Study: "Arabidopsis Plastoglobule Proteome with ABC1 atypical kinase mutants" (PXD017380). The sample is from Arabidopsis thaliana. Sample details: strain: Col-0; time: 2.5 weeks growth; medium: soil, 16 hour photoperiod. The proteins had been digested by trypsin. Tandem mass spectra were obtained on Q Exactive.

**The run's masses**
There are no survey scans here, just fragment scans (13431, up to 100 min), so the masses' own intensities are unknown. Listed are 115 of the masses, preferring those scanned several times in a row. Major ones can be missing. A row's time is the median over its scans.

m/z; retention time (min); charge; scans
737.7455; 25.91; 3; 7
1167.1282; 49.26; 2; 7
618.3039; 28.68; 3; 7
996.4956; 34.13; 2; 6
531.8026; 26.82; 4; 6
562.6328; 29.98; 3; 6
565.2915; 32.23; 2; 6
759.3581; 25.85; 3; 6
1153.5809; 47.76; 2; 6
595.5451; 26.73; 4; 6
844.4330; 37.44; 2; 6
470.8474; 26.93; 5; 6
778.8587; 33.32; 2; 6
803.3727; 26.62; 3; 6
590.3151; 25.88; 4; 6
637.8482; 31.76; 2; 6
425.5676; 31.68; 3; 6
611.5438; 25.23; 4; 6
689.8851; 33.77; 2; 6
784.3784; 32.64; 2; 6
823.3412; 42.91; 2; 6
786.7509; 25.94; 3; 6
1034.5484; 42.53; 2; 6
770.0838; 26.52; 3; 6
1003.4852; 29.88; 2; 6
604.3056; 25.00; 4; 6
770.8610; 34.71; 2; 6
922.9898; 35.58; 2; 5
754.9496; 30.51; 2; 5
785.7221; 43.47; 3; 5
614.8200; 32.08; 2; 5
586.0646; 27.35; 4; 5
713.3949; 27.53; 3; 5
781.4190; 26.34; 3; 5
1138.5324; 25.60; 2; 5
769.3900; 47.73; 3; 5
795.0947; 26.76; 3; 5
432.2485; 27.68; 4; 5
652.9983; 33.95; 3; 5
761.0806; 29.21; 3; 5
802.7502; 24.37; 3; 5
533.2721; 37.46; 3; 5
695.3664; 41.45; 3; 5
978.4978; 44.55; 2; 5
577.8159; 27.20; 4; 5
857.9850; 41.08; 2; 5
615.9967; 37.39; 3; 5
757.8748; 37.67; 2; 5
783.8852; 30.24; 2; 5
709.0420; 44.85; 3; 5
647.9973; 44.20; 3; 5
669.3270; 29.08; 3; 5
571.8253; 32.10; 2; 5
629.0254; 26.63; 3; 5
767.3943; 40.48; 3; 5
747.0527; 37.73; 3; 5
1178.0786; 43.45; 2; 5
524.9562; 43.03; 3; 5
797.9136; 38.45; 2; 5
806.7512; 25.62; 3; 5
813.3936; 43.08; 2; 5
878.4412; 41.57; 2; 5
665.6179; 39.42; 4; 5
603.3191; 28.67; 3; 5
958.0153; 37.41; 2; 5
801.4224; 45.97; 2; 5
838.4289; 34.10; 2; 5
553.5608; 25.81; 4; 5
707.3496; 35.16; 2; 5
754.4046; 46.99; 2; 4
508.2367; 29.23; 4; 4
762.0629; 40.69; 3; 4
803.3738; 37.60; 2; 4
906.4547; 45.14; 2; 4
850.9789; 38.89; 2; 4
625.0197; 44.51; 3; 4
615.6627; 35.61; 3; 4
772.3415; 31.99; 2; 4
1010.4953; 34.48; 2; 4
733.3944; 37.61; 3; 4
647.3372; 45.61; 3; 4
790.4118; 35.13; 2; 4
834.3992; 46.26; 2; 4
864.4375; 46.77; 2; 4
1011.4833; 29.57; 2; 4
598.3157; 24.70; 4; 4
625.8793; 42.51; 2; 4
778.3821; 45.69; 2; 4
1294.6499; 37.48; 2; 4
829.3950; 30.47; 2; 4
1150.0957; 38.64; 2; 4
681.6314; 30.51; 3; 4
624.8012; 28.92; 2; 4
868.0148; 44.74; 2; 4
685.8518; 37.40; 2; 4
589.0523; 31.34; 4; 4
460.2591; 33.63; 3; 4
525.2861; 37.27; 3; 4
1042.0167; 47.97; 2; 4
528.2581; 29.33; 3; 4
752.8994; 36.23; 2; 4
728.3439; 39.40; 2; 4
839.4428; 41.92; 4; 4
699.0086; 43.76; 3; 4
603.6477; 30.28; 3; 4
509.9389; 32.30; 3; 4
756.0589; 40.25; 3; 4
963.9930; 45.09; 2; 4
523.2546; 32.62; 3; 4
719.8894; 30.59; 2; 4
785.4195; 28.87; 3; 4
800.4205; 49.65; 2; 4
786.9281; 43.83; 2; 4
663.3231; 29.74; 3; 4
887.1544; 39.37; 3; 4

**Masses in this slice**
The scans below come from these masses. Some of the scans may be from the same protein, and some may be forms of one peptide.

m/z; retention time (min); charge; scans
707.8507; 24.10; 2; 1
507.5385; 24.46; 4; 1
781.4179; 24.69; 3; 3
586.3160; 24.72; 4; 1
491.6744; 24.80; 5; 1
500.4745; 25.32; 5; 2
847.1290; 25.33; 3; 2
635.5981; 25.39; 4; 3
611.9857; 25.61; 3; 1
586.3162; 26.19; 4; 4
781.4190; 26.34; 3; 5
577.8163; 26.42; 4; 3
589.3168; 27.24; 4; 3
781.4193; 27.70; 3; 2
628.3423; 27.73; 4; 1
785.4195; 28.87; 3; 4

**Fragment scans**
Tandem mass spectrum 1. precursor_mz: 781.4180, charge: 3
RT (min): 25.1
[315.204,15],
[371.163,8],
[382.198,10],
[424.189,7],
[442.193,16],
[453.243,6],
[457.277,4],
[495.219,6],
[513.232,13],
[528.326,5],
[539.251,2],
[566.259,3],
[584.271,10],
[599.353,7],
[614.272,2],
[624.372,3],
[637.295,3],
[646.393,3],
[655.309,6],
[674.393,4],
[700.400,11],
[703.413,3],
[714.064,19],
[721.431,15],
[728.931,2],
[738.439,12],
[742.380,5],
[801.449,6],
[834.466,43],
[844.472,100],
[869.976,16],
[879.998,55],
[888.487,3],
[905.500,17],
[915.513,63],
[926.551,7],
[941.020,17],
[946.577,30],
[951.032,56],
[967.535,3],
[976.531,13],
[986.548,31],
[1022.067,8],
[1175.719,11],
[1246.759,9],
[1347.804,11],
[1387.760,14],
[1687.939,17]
Peptide: DSPAAAAAPDGATATKPKPP[+15.9949]PIGPK 25%; else DSPAAAAAPDGATATKPKPPP[+15.9949]IGPK 25%; else DSPAAAAAPDGATATKPKPPPIGP[+15.9949]K 25%
Marked peaks under the best match: 624.372: y6, 721.431: y7, 946.577: y9, 1175.719: y11, 1246.759: y12, 1347.804: y13, 738.439: y15++, 1687.939: y17, 844.472: y17++, 879.998: y18++, 915.513: y19++, 951.032: y20++, 986.548: y21++, 1022.067: y22++, 714.064: y23+++, 371.163: b4, 442.193: b5, 513.232: b6, 584.271: b7, 655.309: b8, 424.189: b5-H2O, 495.219: b6-H2O, 566.259: b7-H2O, 637.295: b8-H2O, 646.393: internal PKPP[+15.9949]PI

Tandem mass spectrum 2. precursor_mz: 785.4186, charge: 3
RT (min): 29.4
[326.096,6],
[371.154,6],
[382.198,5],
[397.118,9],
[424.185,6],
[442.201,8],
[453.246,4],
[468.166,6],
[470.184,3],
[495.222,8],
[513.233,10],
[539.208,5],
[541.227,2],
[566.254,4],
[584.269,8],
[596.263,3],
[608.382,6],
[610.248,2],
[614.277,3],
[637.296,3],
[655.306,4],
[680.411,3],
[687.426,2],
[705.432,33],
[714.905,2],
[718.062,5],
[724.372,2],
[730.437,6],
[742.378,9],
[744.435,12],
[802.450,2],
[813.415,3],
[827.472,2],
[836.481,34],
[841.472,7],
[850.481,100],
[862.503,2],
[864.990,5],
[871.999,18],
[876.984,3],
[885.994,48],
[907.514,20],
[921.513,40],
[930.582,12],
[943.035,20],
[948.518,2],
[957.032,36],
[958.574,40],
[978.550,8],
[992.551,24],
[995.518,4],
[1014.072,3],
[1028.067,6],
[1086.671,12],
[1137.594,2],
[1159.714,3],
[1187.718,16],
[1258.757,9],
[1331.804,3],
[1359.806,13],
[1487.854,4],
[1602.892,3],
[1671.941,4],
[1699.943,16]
Peptide: DSPAAAAAPDGATATKPK[+27.9949]PPPIGPK 55%; else DSPAAAAAPDGATATK[+27.9949]PKPPPIGPK 30%
Marked peaks under the best match: 608.382: y6, 705.432: y7, 958.574: y9, 1086.671: y10, 1187.718: y11, 1258.757: y12, 1359.806: y13, 680.411: y13++, 1487.854: y15, 744.435: y15++, 1602.892: y16, 1699.943: y17, 850.481: y17++, 885.994: y18++, 921.513: y19++, 957.032: y20++, 992.551: y21++, 1028.067: y22++, 718.062: y23+++, 371.154: b4, 513.233: b6, 584.269: b7, 655.306: b8, 841.472: y17-H2O++, 876.984: y18-H2O++, 948.518: y20-NH3++, 424.185: b5-H2O, 495.222: b6-H2O, 566.254: b7-H2O, 637.296: b8-H2O, 453.246: internal PAAAAA

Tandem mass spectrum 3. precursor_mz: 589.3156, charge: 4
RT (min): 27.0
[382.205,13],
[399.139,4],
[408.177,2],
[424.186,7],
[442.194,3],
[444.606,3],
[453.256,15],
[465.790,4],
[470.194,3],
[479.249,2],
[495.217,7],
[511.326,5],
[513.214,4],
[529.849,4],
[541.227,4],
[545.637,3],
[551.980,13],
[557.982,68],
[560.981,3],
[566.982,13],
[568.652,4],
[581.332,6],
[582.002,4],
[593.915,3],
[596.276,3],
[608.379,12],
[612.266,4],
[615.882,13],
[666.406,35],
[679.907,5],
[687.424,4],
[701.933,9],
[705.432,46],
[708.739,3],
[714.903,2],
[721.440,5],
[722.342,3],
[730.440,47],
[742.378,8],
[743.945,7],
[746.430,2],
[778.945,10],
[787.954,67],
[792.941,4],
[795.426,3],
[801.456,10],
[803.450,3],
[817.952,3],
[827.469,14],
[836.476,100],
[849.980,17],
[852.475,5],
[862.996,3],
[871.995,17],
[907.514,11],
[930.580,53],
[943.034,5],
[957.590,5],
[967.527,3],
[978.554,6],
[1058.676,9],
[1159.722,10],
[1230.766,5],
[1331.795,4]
Peptide: DS[+27.9949]PAAAAAPDGATATKPKPPPIGPK 75%; else [+27.9949]-DSPAAAAAPDGATATKPKPPPIGPK 10%
Marked peaks under the best match: 511.326: y5, 608.379: y6, 705.432: y7, 930.580: y9, 465.790: y9++, 1058.676: y10, 529.849: y10++, 1159.722: y11, 1230.766: y12, 615.882: y12++, 1331.795: y13, 666.406: y13++, 444.606: y13+++, 701.933: y14++, 730.440: y15++, 787.954: y16++, 836.476: y17++, 557.982: y17+++, 871.995: y18++, 907.514: y19++, 943.034: y20++, 978.554: y21++, 708.739: y23+++, 470.194: b5, 541.227: b6, 612.266: b7, 721.440: y15-H2O++, 778.945: y16-H2O++, 827.469: y17-H2O++, 862.996: y18-H2O++, 442.194: a5

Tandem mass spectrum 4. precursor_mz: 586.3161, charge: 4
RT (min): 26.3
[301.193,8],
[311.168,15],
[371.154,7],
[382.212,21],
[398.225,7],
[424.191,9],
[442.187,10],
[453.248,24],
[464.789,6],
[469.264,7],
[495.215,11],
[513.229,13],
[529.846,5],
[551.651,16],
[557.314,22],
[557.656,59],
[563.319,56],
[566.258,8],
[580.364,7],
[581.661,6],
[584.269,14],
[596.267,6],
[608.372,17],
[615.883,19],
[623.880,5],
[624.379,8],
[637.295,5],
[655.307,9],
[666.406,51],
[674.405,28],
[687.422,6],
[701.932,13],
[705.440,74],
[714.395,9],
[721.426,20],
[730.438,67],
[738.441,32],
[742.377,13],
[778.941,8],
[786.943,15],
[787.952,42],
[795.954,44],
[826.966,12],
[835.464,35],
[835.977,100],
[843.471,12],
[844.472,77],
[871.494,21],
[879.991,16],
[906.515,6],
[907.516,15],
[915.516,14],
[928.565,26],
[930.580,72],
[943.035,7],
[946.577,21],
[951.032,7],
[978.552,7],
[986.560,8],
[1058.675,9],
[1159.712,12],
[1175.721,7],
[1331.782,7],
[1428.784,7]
Peptide: DSPAAAAAP[+15.9949]DGATATKPKPPPIGPK 75%
Marked peaks: 608.372: y6, 705.440: y7, 930.580: y9, 1058.675: y10, 529.846: y10++, 1159.712: y11, 580.364: y11++, 615.883: y12++, 1331.782: y13, 666.406: y13++, 701.932: y14++, 730.438: y15++, 787.952: y16++, 844.472: y17++, 563.319: y17+++, 879.991: y18++, 915.516: y19++, 951.032: y20++, 986.560: y21++, 371.154: b4, 442.187: b5, 513.229: b6, 584.269: b7, 655.307: b8, 721.426: y15-H2O++, 778.941: y16-H2O++, 835.464: y17-H2O++, 871.494: y18-NH3++, 906.515: y19-H2O++, 495.215: b6-H2O, 566.258: b7-H2O, 637.295: b8-H2O, 382.212: internal PAAAA, 453.248: internal PAAAAA

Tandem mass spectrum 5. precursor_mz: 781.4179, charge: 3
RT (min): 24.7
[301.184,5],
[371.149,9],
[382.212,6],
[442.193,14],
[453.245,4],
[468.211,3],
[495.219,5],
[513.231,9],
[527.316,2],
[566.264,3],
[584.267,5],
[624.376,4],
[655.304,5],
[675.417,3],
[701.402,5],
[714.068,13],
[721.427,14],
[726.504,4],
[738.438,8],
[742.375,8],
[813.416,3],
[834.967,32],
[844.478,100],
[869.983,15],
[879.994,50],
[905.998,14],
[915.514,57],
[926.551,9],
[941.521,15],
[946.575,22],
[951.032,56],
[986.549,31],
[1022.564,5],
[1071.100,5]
Peptide: DSPAAAAAPDGATATKPKPPP[+15.9949]IGPK 25%; else DSPAAAAAPDGATATKPKPPPIGP[+15.9949]K 10%
Marked peaks under the best match: 301.184: y3, 527.316: y5, 624.376: y6, 721.427: y7, 946.575: y9, 738.438: y15++, 844.478: y17++, 879.994: y18++, 915.514: y19++, 951.032: y20++, 986.549: y21++, 714.068: y23+++, 442.193: b5, 513.231: b6, 584.267: b7, 655.304: b8, 701.402: y14-NH3++, 495.219: b6-H2O, 566.264: b7-H2O, 382.212: internal PAAAA, 453.245: internal PAAAAA

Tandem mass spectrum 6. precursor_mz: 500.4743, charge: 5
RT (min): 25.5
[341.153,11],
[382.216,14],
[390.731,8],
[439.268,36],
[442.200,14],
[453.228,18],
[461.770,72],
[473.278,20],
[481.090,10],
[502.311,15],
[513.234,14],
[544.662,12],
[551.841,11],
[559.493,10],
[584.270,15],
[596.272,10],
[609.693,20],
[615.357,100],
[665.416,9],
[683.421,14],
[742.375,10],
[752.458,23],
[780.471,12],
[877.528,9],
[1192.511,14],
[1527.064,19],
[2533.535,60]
Peptide: DSPAAAAAPDGATATKPKPPPIGP[+15.9949]KR 35%
Marked peaks: 473.278: y4, 683.421: y6, 780.471: y7, 877.528: y8, 439.268: y8++, 551.841: y10++, 752.458: y14++, 544.662: y16+++, 615.357: y18+++, 442.200: b5, 513.234: b6, 584.270: b7

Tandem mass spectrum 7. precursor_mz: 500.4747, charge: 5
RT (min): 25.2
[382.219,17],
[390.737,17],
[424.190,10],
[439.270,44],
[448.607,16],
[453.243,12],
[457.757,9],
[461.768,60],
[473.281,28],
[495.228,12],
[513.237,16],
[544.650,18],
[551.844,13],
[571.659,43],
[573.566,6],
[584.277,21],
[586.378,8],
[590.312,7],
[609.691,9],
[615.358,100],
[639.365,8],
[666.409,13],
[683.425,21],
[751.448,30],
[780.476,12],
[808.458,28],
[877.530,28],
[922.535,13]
Peptide: DSPAAAAAPDGATATKPKPPPIGP[+15.9949]KR 35%
Marked peaks: 473.281: y4, 586.378: y5, 683.425: y6, 780.476: y7, 390.737: y7++, 877.530: y8, 439.270: y8++, 551.844: y10++, 666.409: y12++, 544.650: y16+++, 922.535: y18++, 615.358: y18+++, 513.237: b6, 584.277: b7, 424.190: b5-H2O, 495.228: b6-H2O

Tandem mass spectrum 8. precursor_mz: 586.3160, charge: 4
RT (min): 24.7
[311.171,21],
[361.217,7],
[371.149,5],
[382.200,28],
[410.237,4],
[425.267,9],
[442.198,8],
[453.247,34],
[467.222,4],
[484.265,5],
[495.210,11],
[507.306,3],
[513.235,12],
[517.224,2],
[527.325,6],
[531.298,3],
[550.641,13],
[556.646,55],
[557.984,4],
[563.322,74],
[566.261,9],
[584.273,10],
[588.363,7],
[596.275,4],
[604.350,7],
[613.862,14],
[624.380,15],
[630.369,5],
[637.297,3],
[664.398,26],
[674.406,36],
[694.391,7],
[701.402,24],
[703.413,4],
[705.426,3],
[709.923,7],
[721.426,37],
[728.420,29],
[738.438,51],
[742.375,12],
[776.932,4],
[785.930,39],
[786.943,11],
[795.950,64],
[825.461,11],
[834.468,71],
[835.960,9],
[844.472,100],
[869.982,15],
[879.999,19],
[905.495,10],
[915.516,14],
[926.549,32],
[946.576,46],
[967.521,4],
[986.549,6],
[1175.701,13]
Peptide: DSPAAAAAPDGATATKPKPPP[+15.9949]IGPK 35%; else DSPAAAAAPDGATATKPKPPPIGP[+15.9949]K 35%
Marked peaks under the best match: 527.325: y5, 624.380: y6, 721.426: y7, 361.217: y7++, 425.267: y8++, 946.576: y9, 1175.701: y11, 588.363: y11++, 674.406: y13++, 709.923: y14++, 738.438: y15++, 795.950: y16++, 844.472: y17++, 563.322: y17+++, 879.999: y18++, 915.516: y19++, 986.549: y21++, 442.198: b5, 513.235: b6, 584.273: b7, 701.402: y14-NH3++, 786.943: y16-H2O++, 835.960: y17-NH3++, 566.261: b7-H2O, 637.297: b8-H2O, 311.171: internal PAAA, 453.247: internal PAAAAA

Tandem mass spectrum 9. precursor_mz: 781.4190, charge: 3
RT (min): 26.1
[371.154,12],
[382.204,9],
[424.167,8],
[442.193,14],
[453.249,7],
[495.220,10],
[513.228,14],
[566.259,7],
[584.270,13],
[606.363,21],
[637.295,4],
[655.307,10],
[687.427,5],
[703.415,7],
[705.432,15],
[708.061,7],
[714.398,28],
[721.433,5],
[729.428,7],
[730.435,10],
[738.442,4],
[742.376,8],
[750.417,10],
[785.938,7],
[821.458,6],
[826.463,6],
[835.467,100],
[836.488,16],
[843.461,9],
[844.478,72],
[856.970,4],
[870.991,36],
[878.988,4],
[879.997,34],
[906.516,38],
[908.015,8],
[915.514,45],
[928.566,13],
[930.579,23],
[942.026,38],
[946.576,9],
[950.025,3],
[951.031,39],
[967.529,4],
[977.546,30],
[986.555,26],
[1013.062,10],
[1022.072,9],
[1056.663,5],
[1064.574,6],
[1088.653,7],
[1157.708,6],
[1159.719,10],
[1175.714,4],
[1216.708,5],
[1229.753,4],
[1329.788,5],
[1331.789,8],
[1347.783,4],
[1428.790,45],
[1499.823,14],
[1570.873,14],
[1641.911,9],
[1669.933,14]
Peptide: DSPAAAAAPDGATATKPKPP[+15.9949]PIGPK 10%; else DSPAAAAAPDGATATKPKPPP[+15.9949]IGPK 10%; else DSPAAAAAPDGATATKPKPPPIGP[+15.9949]K 10%; else DSPAAAAAPDGATATKP[+15.9949]KPPPIGPK 5%
Marked peaks under the best match: 721.433: y7, 946.576: y9, 1175.714: y11, 1347.783: y13, 738.442: y15++, 844.478: y17++, 879.997: y18++, 915.514: y19++, 951.031: y20++, 986.555: y21++, 1022.072: y22++, 371.154: b4, 442.193: b5, 513.228: b6, 584.270: b7, 655.307: b8, 1157.708: y11-H2O, 1329.788: y13-H2O, 729.428: y15-H2O++, 1669.933: y17-H2O, 835.467: y17-H2O++, 870.991: y18-H2O++, 906.516: y19-H2O++, 942.026: y20-H2O++, 977.546: y21-H2O++, 1013.062: y22-H2O++, 495.220: b6-H2O, 566.259: b7-H2O, 637.295: b8-H2O, 453.249: internal PAAAAA

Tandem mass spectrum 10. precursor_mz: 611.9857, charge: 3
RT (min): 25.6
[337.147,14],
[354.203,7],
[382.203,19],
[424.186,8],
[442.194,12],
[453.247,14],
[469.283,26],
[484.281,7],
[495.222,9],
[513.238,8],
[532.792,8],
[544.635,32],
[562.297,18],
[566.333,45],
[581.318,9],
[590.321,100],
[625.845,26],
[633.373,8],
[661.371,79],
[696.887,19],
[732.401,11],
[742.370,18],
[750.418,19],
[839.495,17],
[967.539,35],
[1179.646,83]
Peptide: DSPAAAAAPDGATATKPKPP 90%
Marked peaks: 839.495: y8, 967.539: y10, 484.281: y10++, 1179.646: y12, 590.321: y12++, 625.845: y13++, 661.371: y14++, 696.887: y15++, 732.401: y16++, 544.635: y18+++, 442.194: b5, 513.238: b6, 532.792: y11-H2O++, 581.318: y12-H2O++, 424.186: b5-H2O, 495.222: b6-H2O, 453.247: internal PAAAAA

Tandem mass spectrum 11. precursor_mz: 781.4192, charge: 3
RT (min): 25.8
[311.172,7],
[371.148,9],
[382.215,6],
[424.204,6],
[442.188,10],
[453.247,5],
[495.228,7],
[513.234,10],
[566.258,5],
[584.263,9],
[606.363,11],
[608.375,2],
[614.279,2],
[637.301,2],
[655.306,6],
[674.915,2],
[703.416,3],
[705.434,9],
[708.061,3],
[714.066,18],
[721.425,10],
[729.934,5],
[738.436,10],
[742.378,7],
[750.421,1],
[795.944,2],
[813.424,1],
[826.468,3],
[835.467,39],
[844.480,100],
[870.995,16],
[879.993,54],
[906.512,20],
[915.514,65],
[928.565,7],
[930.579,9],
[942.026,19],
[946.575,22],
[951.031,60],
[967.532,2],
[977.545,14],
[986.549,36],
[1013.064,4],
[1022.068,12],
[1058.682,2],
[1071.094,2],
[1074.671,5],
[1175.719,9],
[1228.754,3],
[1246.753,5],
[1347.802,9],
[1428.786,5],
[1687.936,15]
Peptide: DSPAAAAAPDGATATKPKP[+15.9949]PPIGPK 25%; else DSPAAAAAPDGATATKPKPP[+15.9949]PIGPK 15%; else DSPAAAAAPDGATATKPKPPP[+15.9949]IGPK 15%; else DSPAAAAAPDGATATKPKPPPIGP[+15.9949]K 15%
Marked peaks under the best match: 608.375: y6, 721.425: y7, 946.575: y9, 1074.671: y10, 1175.719: y11, 1246.753: y12, 1347.802: y13, 738.436: y15++, 795.944: y16++, 1687.936: y17, 844.480: y17++, 879.993: y18++, 915.514: y19++, 951.031: y20++, 986.549: y21++, 1022.068: y22++, 714.066: y23+++, 513.234: b6, 584.263: b7, 655.306: b8, 1228.754: y12-H2O, 835.467: y17-H2O++, 870.995: y18-H2O++, 906.512: y19-H2O++, 942.026: y20-H2O++, 977.545: y21-H2O++, 1013.064: y22-H2O++, 566.258: b7-H2O, 637.301: b8-H2O, 311.172: internal PAAA, 453.247: internal PAAAAA

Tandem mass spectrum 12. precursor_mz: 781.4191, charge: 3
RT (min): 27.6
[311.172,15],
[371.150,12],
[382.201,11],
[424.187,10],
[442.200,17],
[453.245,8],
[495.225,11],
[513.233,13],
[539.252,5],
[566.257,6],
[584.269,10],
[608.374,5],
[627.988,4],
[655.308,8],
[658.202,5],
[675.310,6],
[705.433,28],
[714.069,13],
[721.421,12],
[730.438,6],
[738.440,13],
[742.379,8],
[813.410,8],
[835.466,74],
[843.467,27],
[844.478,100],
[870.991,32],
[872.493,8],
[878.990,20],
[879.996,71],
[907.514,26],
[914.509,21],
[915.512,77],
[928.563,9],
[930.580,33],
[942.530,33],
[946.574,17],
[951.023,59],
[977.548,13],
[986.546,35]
Peptide: DSPAAAAAPDGATATKP[+15.9949]KPPPIGPK 20%; else DSPAAAAAPDGATATKPKP[+15.9949]PPIGPK 10%
Marked peaks under the best match: 608.374: y6, 705.433: y7, 946.574: y9, 738.440: y15++, 844.478: y17++, 879.996: y18++, 915.512: y19++, 951.023: y20++, 986.546: y21++, 714.069: y23+++, 442.200: b5, 513.233: b6, 584.269: b7, 655.308: b8, 835.466: y17-H2O++, 870.991: y18-H2O++, 942.530: y20-NH3++, 977.548: y21-H2O++, 424.187: b5-H2O, 495.225: b6-H2O, 566.257: b7-H2O, 311.172: internal PAAA, 453.245: internal PAAAAA

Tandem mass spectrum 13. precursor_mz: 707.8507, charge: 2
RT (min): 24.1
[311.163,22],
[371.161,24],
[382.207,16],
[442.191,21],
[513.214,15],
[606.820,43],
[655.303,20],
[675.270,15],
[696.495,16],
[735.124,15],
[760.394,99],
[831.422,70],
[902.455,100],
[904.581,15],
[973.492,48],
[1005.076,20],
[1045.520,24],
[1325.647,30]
Peptide: DSPAAAAAPDGATATK 90%
Marked peaks: 760.394: y8, 831.422: y9, 902.455: y10, 973.492: y11, 606.820: y14++, 371.161: b4, 442.191: b5, 655.303: b8, 382.207: internal PAAAA

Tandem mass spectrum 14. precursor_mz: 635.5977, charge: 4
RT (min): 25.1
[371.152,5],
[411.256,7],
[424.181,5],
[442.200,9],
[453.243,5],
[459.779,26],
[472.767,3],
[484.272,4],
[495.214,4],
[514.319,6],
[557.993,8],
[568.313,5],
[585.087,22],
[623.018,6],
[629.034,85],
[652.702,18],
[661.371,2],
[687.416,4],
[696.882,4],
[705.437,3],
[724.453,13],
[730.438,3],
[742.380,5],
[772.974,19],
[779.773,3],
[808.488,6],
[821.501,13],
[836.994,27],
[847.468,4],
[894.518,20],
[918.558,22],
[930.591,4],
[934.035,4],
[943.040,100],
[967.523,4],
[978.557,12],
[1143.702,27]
Compared with scan 10, this peptide measures about 705.43 Da heavier. The peaks in common include scan 10's b5. Shifted by that mass, divided by the ion's charge: scan 10's y10++ to 836.994 (y16++ here), y12++ to 943.040 (y18++ here), y13++ to 978.557 (y19++ here), y18+++ to 779.773 (y24+++ here).
Peptide: DSPAAAAAPDGATATKPKPPPIGPK[+57.0215]R 70%
Marked peaks: 514.319: y4, 724.453: y6, 821.501: y7, 411.256: y7++, 918.558: y8, 459.779: y8++, 1143.702: y10, 772.974: y14++, 808.488: y15++, 836.994: y16++, 894.518: y17++, 943.040: y18++, 629.034: y18+++, 978.557: y19++, 652.702: y19+++, 779.773: y24+++, 585.087: y24++++, 371.152: b4, 442.200: b5, 934.035: y18-H2O++, 424.181: b5-H2O, 495.214: b6-H2O

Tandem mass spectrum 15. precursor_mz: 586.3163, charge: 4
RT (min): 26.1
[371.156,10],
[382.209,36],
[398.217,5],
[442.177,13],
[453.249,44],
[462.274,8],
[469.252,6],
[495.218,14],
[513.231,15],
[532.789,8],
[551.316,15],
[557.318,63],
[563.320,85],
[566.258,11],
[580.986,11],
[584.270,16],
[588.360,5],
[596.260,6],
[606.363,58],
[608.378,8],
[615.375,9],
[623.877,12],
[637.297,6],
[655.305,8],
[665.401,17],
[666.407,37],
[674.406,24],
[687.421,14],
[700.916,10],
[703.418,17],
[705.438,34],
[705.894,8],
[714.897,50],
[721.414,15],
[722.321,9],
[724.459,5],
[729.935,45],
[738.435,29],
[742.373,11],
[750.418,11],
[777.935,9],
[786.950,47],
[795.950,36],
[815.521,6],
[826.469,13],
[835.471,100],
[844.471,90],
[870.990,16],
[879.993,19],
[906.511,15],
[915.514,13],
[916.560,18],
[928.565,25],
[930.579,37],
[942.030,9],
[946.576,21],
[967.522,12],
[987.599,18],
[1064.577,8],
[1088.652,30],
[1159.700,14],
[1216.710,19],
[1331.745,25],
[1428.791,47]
Relative to scan 10, this peptide measures about 508.30 Da heavier. Shared peaks include that scan's b6. Shifted by that mass, divided by the ion's charge: scan 10's y10++ to 738.435 (y15++ here), y12++ to 844.471 (y17++ here), y13++ to 879.993 (y18++ here), y14++ to 915.514 (y19++ here).
Peptide: DSPAAAAAPDGATATKP[+15.9949]KPPPIGPK 50%; else DSPAAAAAPDGATATKPKP[+15.9949]PPIGPK 15%
Marked peaks under the best match: 608.378: y6, 705.438: y7, 946.576: y9, 588.360: y11++, 623.877: y12++, 674.406: y13++, 738.435: y15++, 795.950: y16++, 844.471: y17++, 563.320: y17+++, 879.993: y18++, 915.514: y19++, 371.156: b4, 513.231: b6, 584.270: b7, 655.305: b8, 615.375: y12-NH3++, 665.401: y13-H2O++, 700.916: y14-H2O++, 786.950: y16-H2O++, 835.471: y17-H2O++, 870.990: y18-H2O++, 906.511: y19-H2O++, 942.030: y20-H2O++, 495.218: b6-H2O, 566.258: b7-H2O, 637.297: b8-H2O, 382.209: internal PAAAA, 453.249: internal PAAAAA, 462.274: internal PPPIG

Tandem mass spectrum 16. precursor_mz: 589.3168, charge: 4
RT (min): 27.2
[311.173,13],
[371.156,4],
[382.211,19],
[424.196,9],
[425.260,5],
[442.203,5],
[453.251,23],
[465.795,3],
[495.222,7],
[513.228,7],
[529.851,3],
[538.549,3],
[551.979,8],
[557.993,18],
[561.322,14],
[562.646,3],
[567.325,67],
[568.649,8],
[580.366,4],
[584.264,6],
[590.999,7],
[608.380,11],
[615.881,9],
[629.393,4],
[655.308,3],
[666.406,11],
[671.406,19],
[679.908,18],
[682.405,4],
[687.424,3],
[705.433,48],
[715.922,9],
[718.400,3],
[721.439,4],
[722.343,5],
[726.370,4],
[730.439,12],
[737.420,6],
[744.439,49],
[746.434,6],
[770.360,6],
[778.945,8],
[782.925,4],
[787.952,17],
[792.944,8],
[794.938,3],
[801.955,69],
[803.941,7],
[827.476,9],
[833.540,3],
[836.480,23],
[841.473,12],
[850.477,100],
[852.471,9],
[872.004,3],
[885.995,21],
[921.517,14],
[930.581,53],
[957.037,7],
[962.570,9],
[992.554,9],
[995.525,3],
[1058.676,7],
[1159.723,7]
Relative to scan 10, this peptide measures about 520.30 Da heavier. The peaks in common include scan 10's b6. Shifted by that mass, divided by the ion's charge: scan 10's y10++ to 744.439 (y15++ here), y12++ to 850.477 (y17++ here), y13++ to 885.995 (y18++ here), y14++ to 921.517 (y19++ here), y15++ to 957.037 (y20++ here).
Peptide: DSPAAAAAPDGAT[+27.9949]ATKPKPPPIGPK 60%
Marked peaks: 608.380: y6, 705.433: y7, 833.540: y8, 930.581: y9, 465.795: y9++, 1058.676: y10, 1159.723: y11, 580.366: y11++, 615.881: y12++, 715.922: y14++, 744.439: y15++, 801.955: y16++, 850.477: y17++, 567.325: y17+++, 885.995: y18++, 590.999: y18+++, 921.517: y19++, 957.037: y20++, 992.554: y21++, 371.156: b4, 513.228: b6, 584.264: b7, 655.308: b8, 671.406: y13-H2O++, 792.944: y16-H2O++, 841.473: y17-H2O++, 495.222: b6-H2O, 311.173: internal PAAA, 382.211: internal PAAAA, 453.251: internal PAAAAA

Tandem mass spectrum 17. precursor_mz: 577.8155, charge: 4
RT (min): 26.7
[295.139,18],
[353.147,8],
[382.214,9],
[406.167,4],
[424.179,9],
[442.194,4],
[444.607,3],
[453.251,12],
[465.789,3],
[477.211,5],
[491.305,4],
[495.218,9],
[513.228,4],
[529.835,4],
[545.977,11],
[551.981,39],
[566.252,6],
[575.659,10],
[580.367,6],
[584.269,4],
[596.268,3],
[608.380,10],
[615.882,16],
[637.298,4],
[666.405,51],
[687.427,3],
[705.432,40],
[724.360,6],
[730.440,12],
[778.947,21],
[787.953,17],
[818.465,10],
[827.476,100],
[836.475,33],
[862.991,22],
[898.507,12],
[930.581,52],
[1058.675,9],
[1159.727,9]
Relative to scan 10, the neutral mass is about 474.30 Da heavier. Shared peaks include that scan's b5 and b6. Moved by the same mass, divided by the ion's charge: scan 10's y12++ to 827.476 (y17++ here), y13++ to 862.991 (y18++ here), y14++ to 898.507 (y19++ here).
Peptide: DSPAAAAAPD[-18.0106]GATATKPKPPPIGPK 85%
Marked peaks: 608.380: y6, 705.432: y7, 930.581: y9, 465.789: y9++, 1058.675: y10, 529.835: y10++, 1159.727: y11, 580.367: y11++, 615.882: y12++, 666.405: y13++, 444.607: y13+++, 730.440: y15++, 778.947: y16++, 827.476: y17++, 551.981: y17+++, 862.991: y18++, 575.659: y18+++, 898.507: y19++, 442.194: b5, 513.228: b6, 584.269: b7, 818.465: y17-H2O++, 353.147: b4-H2O, 424.179: b5-H2O, 495.218: b6-H2O, 566.252: b7-H2O, 637.298: b8-H2O

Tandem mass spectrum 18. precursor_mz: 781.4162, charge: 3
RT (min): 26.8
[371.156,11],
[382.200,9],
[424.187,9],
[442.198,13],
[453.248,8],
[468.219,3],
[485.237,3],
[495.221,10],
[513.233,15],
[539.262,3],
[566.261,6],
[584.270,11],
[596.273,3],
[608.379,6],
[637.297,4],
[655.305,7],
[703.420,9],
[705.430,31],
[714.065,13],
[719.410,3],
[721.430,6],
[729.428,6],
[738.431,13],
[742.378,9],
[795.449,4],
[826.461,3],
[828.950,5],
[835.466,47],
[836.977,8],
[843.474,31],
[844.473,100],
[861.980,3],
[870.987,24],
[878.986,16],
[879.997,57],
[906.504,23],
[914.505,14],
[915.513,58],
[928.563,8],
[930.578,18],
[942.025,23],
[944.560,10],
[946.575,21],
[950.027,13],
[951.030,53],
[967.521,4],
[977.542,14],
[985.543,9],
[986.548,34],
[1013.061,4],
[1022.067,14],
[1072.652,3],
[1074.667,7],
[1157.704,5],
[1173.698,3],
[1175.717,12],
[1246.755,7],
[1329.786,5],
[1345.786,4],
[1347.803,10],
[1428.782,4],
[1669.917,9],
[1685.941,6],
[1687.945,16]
Relative to scan 17, this peptide measures about 33.99 Da heavier. Recurring here: that scan's b5, b6, b7 and y6. Shifted by that mass, divided by the ion's charge: scan 17's y17++ to 844.473, y18++ to 879.997, y19++ to 915.513.
Peptide: DSPAAAAAPDGATATKPKP[+15.9949]PPIGPK 50%; else DSPAAAAAPDGATATKP[+15.9949]KPPPIGPK 20%
Marked peaks under the best match: 608.379: y6, 721.430: y7, 946.575: y9, 1074.667: y10, 1175.717: y11, 1246.755: y12, 1347.803: y13, 738.431: y15++, 1687.945: y17, 844.473: y17++, 879.997: y18++, 915.513: y19++, 951.030: y20++, 986.548: y21++, 1022.067: y22++, 714.065: y23+++, 371.156: b4, 442.198: b5, 513.233: b6, 584.270: b7, 655.305: b8, 1157.704: y11-H2O, 1329.786: y13-H2O, 729.428: y15-H2O++, 1669.917: y17-H2O, 835.466: y17-H2O++, 870.987: y18-H2O++, 906.504: y19-H2O++, 942.025: y20-H2O++, 977.542: y21-H2O++, 1013.061: y22-H2O++, 424.187: b5-H2O, 495.221: b6-H2O, 566.261: b7-H2O, 637.297: b8-H2O, 485.237: a6, 453.248: internal PAAAAA

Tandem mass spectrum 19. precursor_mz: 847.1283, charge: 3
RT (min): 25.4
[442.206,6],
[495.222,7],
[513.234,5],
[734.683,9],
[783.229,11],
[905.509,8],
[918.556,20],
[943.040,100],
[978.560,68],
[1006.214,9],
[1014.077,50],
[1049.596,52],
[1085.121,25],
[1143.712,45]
Peptide: DSPAAAAAPDGATATKPKPPPIGPK[+57.0215]R 35%
Marked peaks: 918.556: y8, 1143.712: y10, 943.040: y18++, 978.560: y19++, 1014.077: y20++, 1049.596: y21++, 1085.121: y22++, 513.234: b6, 495.222: b6-H2O

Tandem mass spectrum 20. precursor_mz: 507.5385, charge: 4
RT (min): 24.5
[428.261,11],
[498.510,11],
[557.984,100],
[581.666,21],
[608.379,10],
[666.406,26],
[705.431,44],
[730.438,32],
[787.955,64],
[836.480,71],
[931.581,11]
Relative to scan 17, the neutral mass is about 281.11 Da lighter. Recurring here: that scan's y6, y7, y13++ and y15++.
Peptide: AAAAAPDGATATKPKPPPIGPK 90%
Marked peaks: 608.379: y6, 705.431: y7, 666.406: y13++, 730.438: y15++, 787.955: y16++, 836.480: y17++, 557.984: y17+++, 581.666: y18+++

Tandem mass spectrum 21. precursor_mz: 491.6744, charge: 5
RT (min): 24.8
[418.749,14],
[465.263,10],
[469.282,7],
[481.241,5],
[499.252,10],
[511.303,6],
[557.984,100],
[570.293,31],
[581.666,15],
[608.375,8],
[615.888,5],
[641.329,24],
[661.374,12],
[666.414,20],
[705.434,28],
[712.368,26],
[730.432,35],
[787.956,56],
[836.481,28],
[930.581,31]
Relative to scan 20, the neutral mass is about 427.21 Da heavier. The peaks in common include scan 20's y6, y7, y13++, y15++, y16++, y17++, y17+++ and y18+++.
Peptide: KDSPAAAAAPDGATATKPKPPPIGPK 90%
Marked peaks: 608.375: y6, 705.434: y7, 930.581: y9, 615.888: y12++, 666.414: y13++, 730.432: y15++, 787.956: y16++, 836.481: y17++, 557.984: y17+++, 581.666: y18+++, 499.252: b5, 570.293: b6, 641.329: b7, 712.368: b8, 481.241: b5-H2O

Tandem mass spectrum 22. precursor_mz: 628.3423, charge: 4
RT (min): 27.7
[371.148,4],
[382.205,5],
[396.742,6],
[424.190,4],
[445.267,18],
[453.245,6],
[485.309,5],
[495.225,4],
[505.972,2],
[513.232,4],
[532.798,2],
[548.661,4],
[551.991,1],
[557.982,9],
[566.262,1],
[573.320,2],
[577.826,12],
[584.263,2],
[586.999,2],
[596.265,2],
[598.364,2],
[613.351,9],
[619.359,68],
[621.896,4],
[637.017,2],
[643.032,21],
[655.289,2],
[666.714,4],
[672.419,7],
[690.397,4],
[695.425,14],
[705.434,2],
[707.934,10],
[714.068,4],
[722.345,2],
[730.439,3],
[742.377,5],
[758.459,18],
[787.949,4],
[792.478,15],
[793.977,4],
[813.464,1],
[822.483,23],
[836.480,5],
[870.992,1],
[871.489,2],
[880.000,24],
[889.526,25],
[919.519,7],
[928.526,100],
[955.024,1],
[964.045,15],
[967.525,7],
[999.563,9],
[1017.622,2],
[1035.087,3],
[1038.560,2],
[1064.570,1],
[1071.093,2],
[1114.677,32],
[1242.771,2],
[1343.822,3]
Against scan 10, this peptide measures about 676.40 Da heavier. Recurring here: that scan's b6. Moved by the same mass, divided by the ion's charge: that scan's y10++ to 822.483 (y16++ here), y12++ to 928.526 (y18++ here), y13++ to 964.045 (y19++ here), y14++ to 999.563 (y20++ here), y15++ to 1035.087 (y21++ here).
Peptide: DSPAAAAAPDGATATKPKPPPIGPK[+27.9949]R 70%
Marked peaks: 598.364: y5, 695.425: y6, 792.478: y7, 396.742: y7++, 889.526: y8, 445.267: y8++, 1017.622: y9, 1114.677: y10, 1242.771: y11, 621.896: y11++, 1343.822: y12, 672.419: y12++, 707.934: y13++, 758.459: y14++, 505.972: y14+++, 793.977: y15++, 822.483: y16++, 548.661: y16+++, 880.000: y17++, 586.999: y17+++, 928.526: y18++, 619.359: y18+++, 964.045: y19++, 643.032: y19+++, 999.563: y20++, 666.714: y20+++, 1035.087: y21++, 690.397: y21+++, 714.068: y22+++, 577.826: y24++++, 513.232: b6, 584.263: b7, 870.992: y17-H2O++, 871.489: y17-NH3++, 919.519: y18-H2O++, 424.190: b5-H2O, 495.225: b6-H2O, 566.262: b7-H2O, 453.245: internal PAAAAA

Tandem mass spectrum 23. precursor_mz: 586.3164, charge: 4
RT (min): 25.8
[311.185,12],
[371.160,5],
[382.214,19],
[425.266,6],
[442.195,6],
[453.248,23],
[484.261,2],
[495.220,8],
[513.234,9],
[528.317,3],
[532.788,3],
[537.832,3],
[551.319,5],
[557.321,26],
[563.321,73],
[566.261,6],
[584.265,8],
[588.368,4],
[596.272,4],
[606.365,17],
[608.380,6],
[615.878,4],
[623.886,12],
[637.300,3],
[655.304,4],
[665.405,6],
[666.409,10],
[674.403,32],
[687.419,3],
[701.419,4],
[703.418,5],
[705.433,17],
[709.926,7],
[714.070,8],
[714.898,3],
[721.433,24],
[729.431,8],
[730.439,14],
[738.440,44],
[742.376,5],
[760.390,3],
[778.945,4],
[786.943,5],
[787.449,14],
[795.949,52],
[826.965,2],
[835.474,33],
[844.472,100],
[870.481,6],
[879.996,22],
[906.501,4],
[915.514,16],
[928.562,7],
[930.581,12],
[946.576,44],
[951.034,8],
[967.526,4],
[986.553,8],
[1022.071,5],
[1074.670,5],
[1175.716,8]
Peptide: DSPAAAAAPDGATATKPKP[+15.9949]PPIGPK 45%; else DSPAAAAAPDGATATKP[+15.9949]KPPPIGPK 15%
Marked peaks under the best match: 608.380: y6, 721.433: y7, 425.266: y8++, 946.576: y9, 1074.670: y10, 1175.716: y11, 588.368: y11++, 623.886: y12++, 674.403: y13++, 709.926: y14++, 738.440: y15++, 795.949: y16++, 844.472: y17++, 563.321: y17+++, 879.996: y18++, 915.514: y19++, 951.034: y20++, 986.553: y21++, 1022.071: y22++, 714.070: y23+++, 371.160: b4, 442.195: b5, 513.234: b6, 584.265: b7, 655.304: b8, 665.405: y13-H2O++, 701.419: y14-NH3++, 729.431: y15-H2O++, 786.943: y16-H2O++, 835.474: y17-H2O++, 906.501: y19-H2O++, 495.220: b6-H2O, 566.261: b7-H2O, 637.300: b8-H2O, 453.248: internal PAAAAA

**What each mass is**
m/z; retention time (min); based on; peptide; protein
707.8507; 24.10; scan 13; DSPAAAAAPDGATATK; PSAE1
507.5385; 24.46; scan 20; AAAAAPDGATATKPKPPPIGPK; PSAE1
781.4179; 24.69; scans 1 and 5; DSPAAAAAPDGATATKPKPPP[+15.9949]IGPK (only a guess); PSAE1, if the peptide is right
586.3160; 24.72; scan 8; DSPAAAAAPDGATATKPKPPP[+15.9949]IGPK (only a guess); PSAE1, if the peptide is right
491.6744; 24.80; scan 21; KDSPAAAAAPDGATATKPKPPPIGPK; PSAE1
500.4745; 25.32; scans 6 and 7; DSPAAAAAPDGATATKPKPPPIGP[+15.9949]KR (only a guess); PSAE1, if the peptide is right
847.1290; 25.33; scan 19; DSPAAAAAPDGATATKPKPPPIGPK[+57.0215]R (only a guess); PSAE1, if the peptide is right
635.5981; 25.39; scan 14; DSPAAAAAPDGATATKPKPPPIGPK[+57.0215]R (uncertain); PSAE1, if the peptide is right
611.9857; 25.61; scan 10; DSPAAAAAPDGATATKPKPP; PSAE1
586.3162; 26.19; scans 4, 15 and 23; DSPAAAAAP[+15.9949]DGATATKPKPPPIGPK (uncertain); PSAE1, if the peptide is right
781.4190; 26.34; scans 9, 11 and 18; DSPAAAAAPDGATATKPKP[+15.9949]PPIGPK (uncertain); PSAE1, if the peptide is right
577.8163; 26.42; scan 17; DSPAAAAAPD[-18.0106]GATATKPKPPPIGPK; PSAE1
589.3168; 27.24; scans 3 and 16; DS[+27.9949]PAAAAAPDGATATKPKPPPIGPK (site uncertain); PSAE1
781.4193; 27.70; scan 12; DSPAAAAAPDGATATKP[+15.9949]KPPPIGPK (only a guess); PSAE1, if the peptide is right
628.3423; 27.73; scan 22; DSPAAAAAPDGATATKPKPPPIGPK[+27.9949]R (uncertain); PSAE1, if the peptide is right
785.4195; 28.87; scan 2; DSPAAAAAPDGATATKPK[+27.9949]PPPIGPK (site uncertain); PSAE1

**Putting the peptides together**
- Scans 2, 3, 10, 13, 17, 20 and 21: 5 peptides of Photosystem I reaction center subunit IV A, chloroplastic (PSAE1, Q9S831). These scans cover residues 57-82 of its 143 residues. Scans 1, 4, 5, 6, 7, 8, 9, 11, 12, 14, 15, 16, 18, 19, 22 and 23 may belong here too.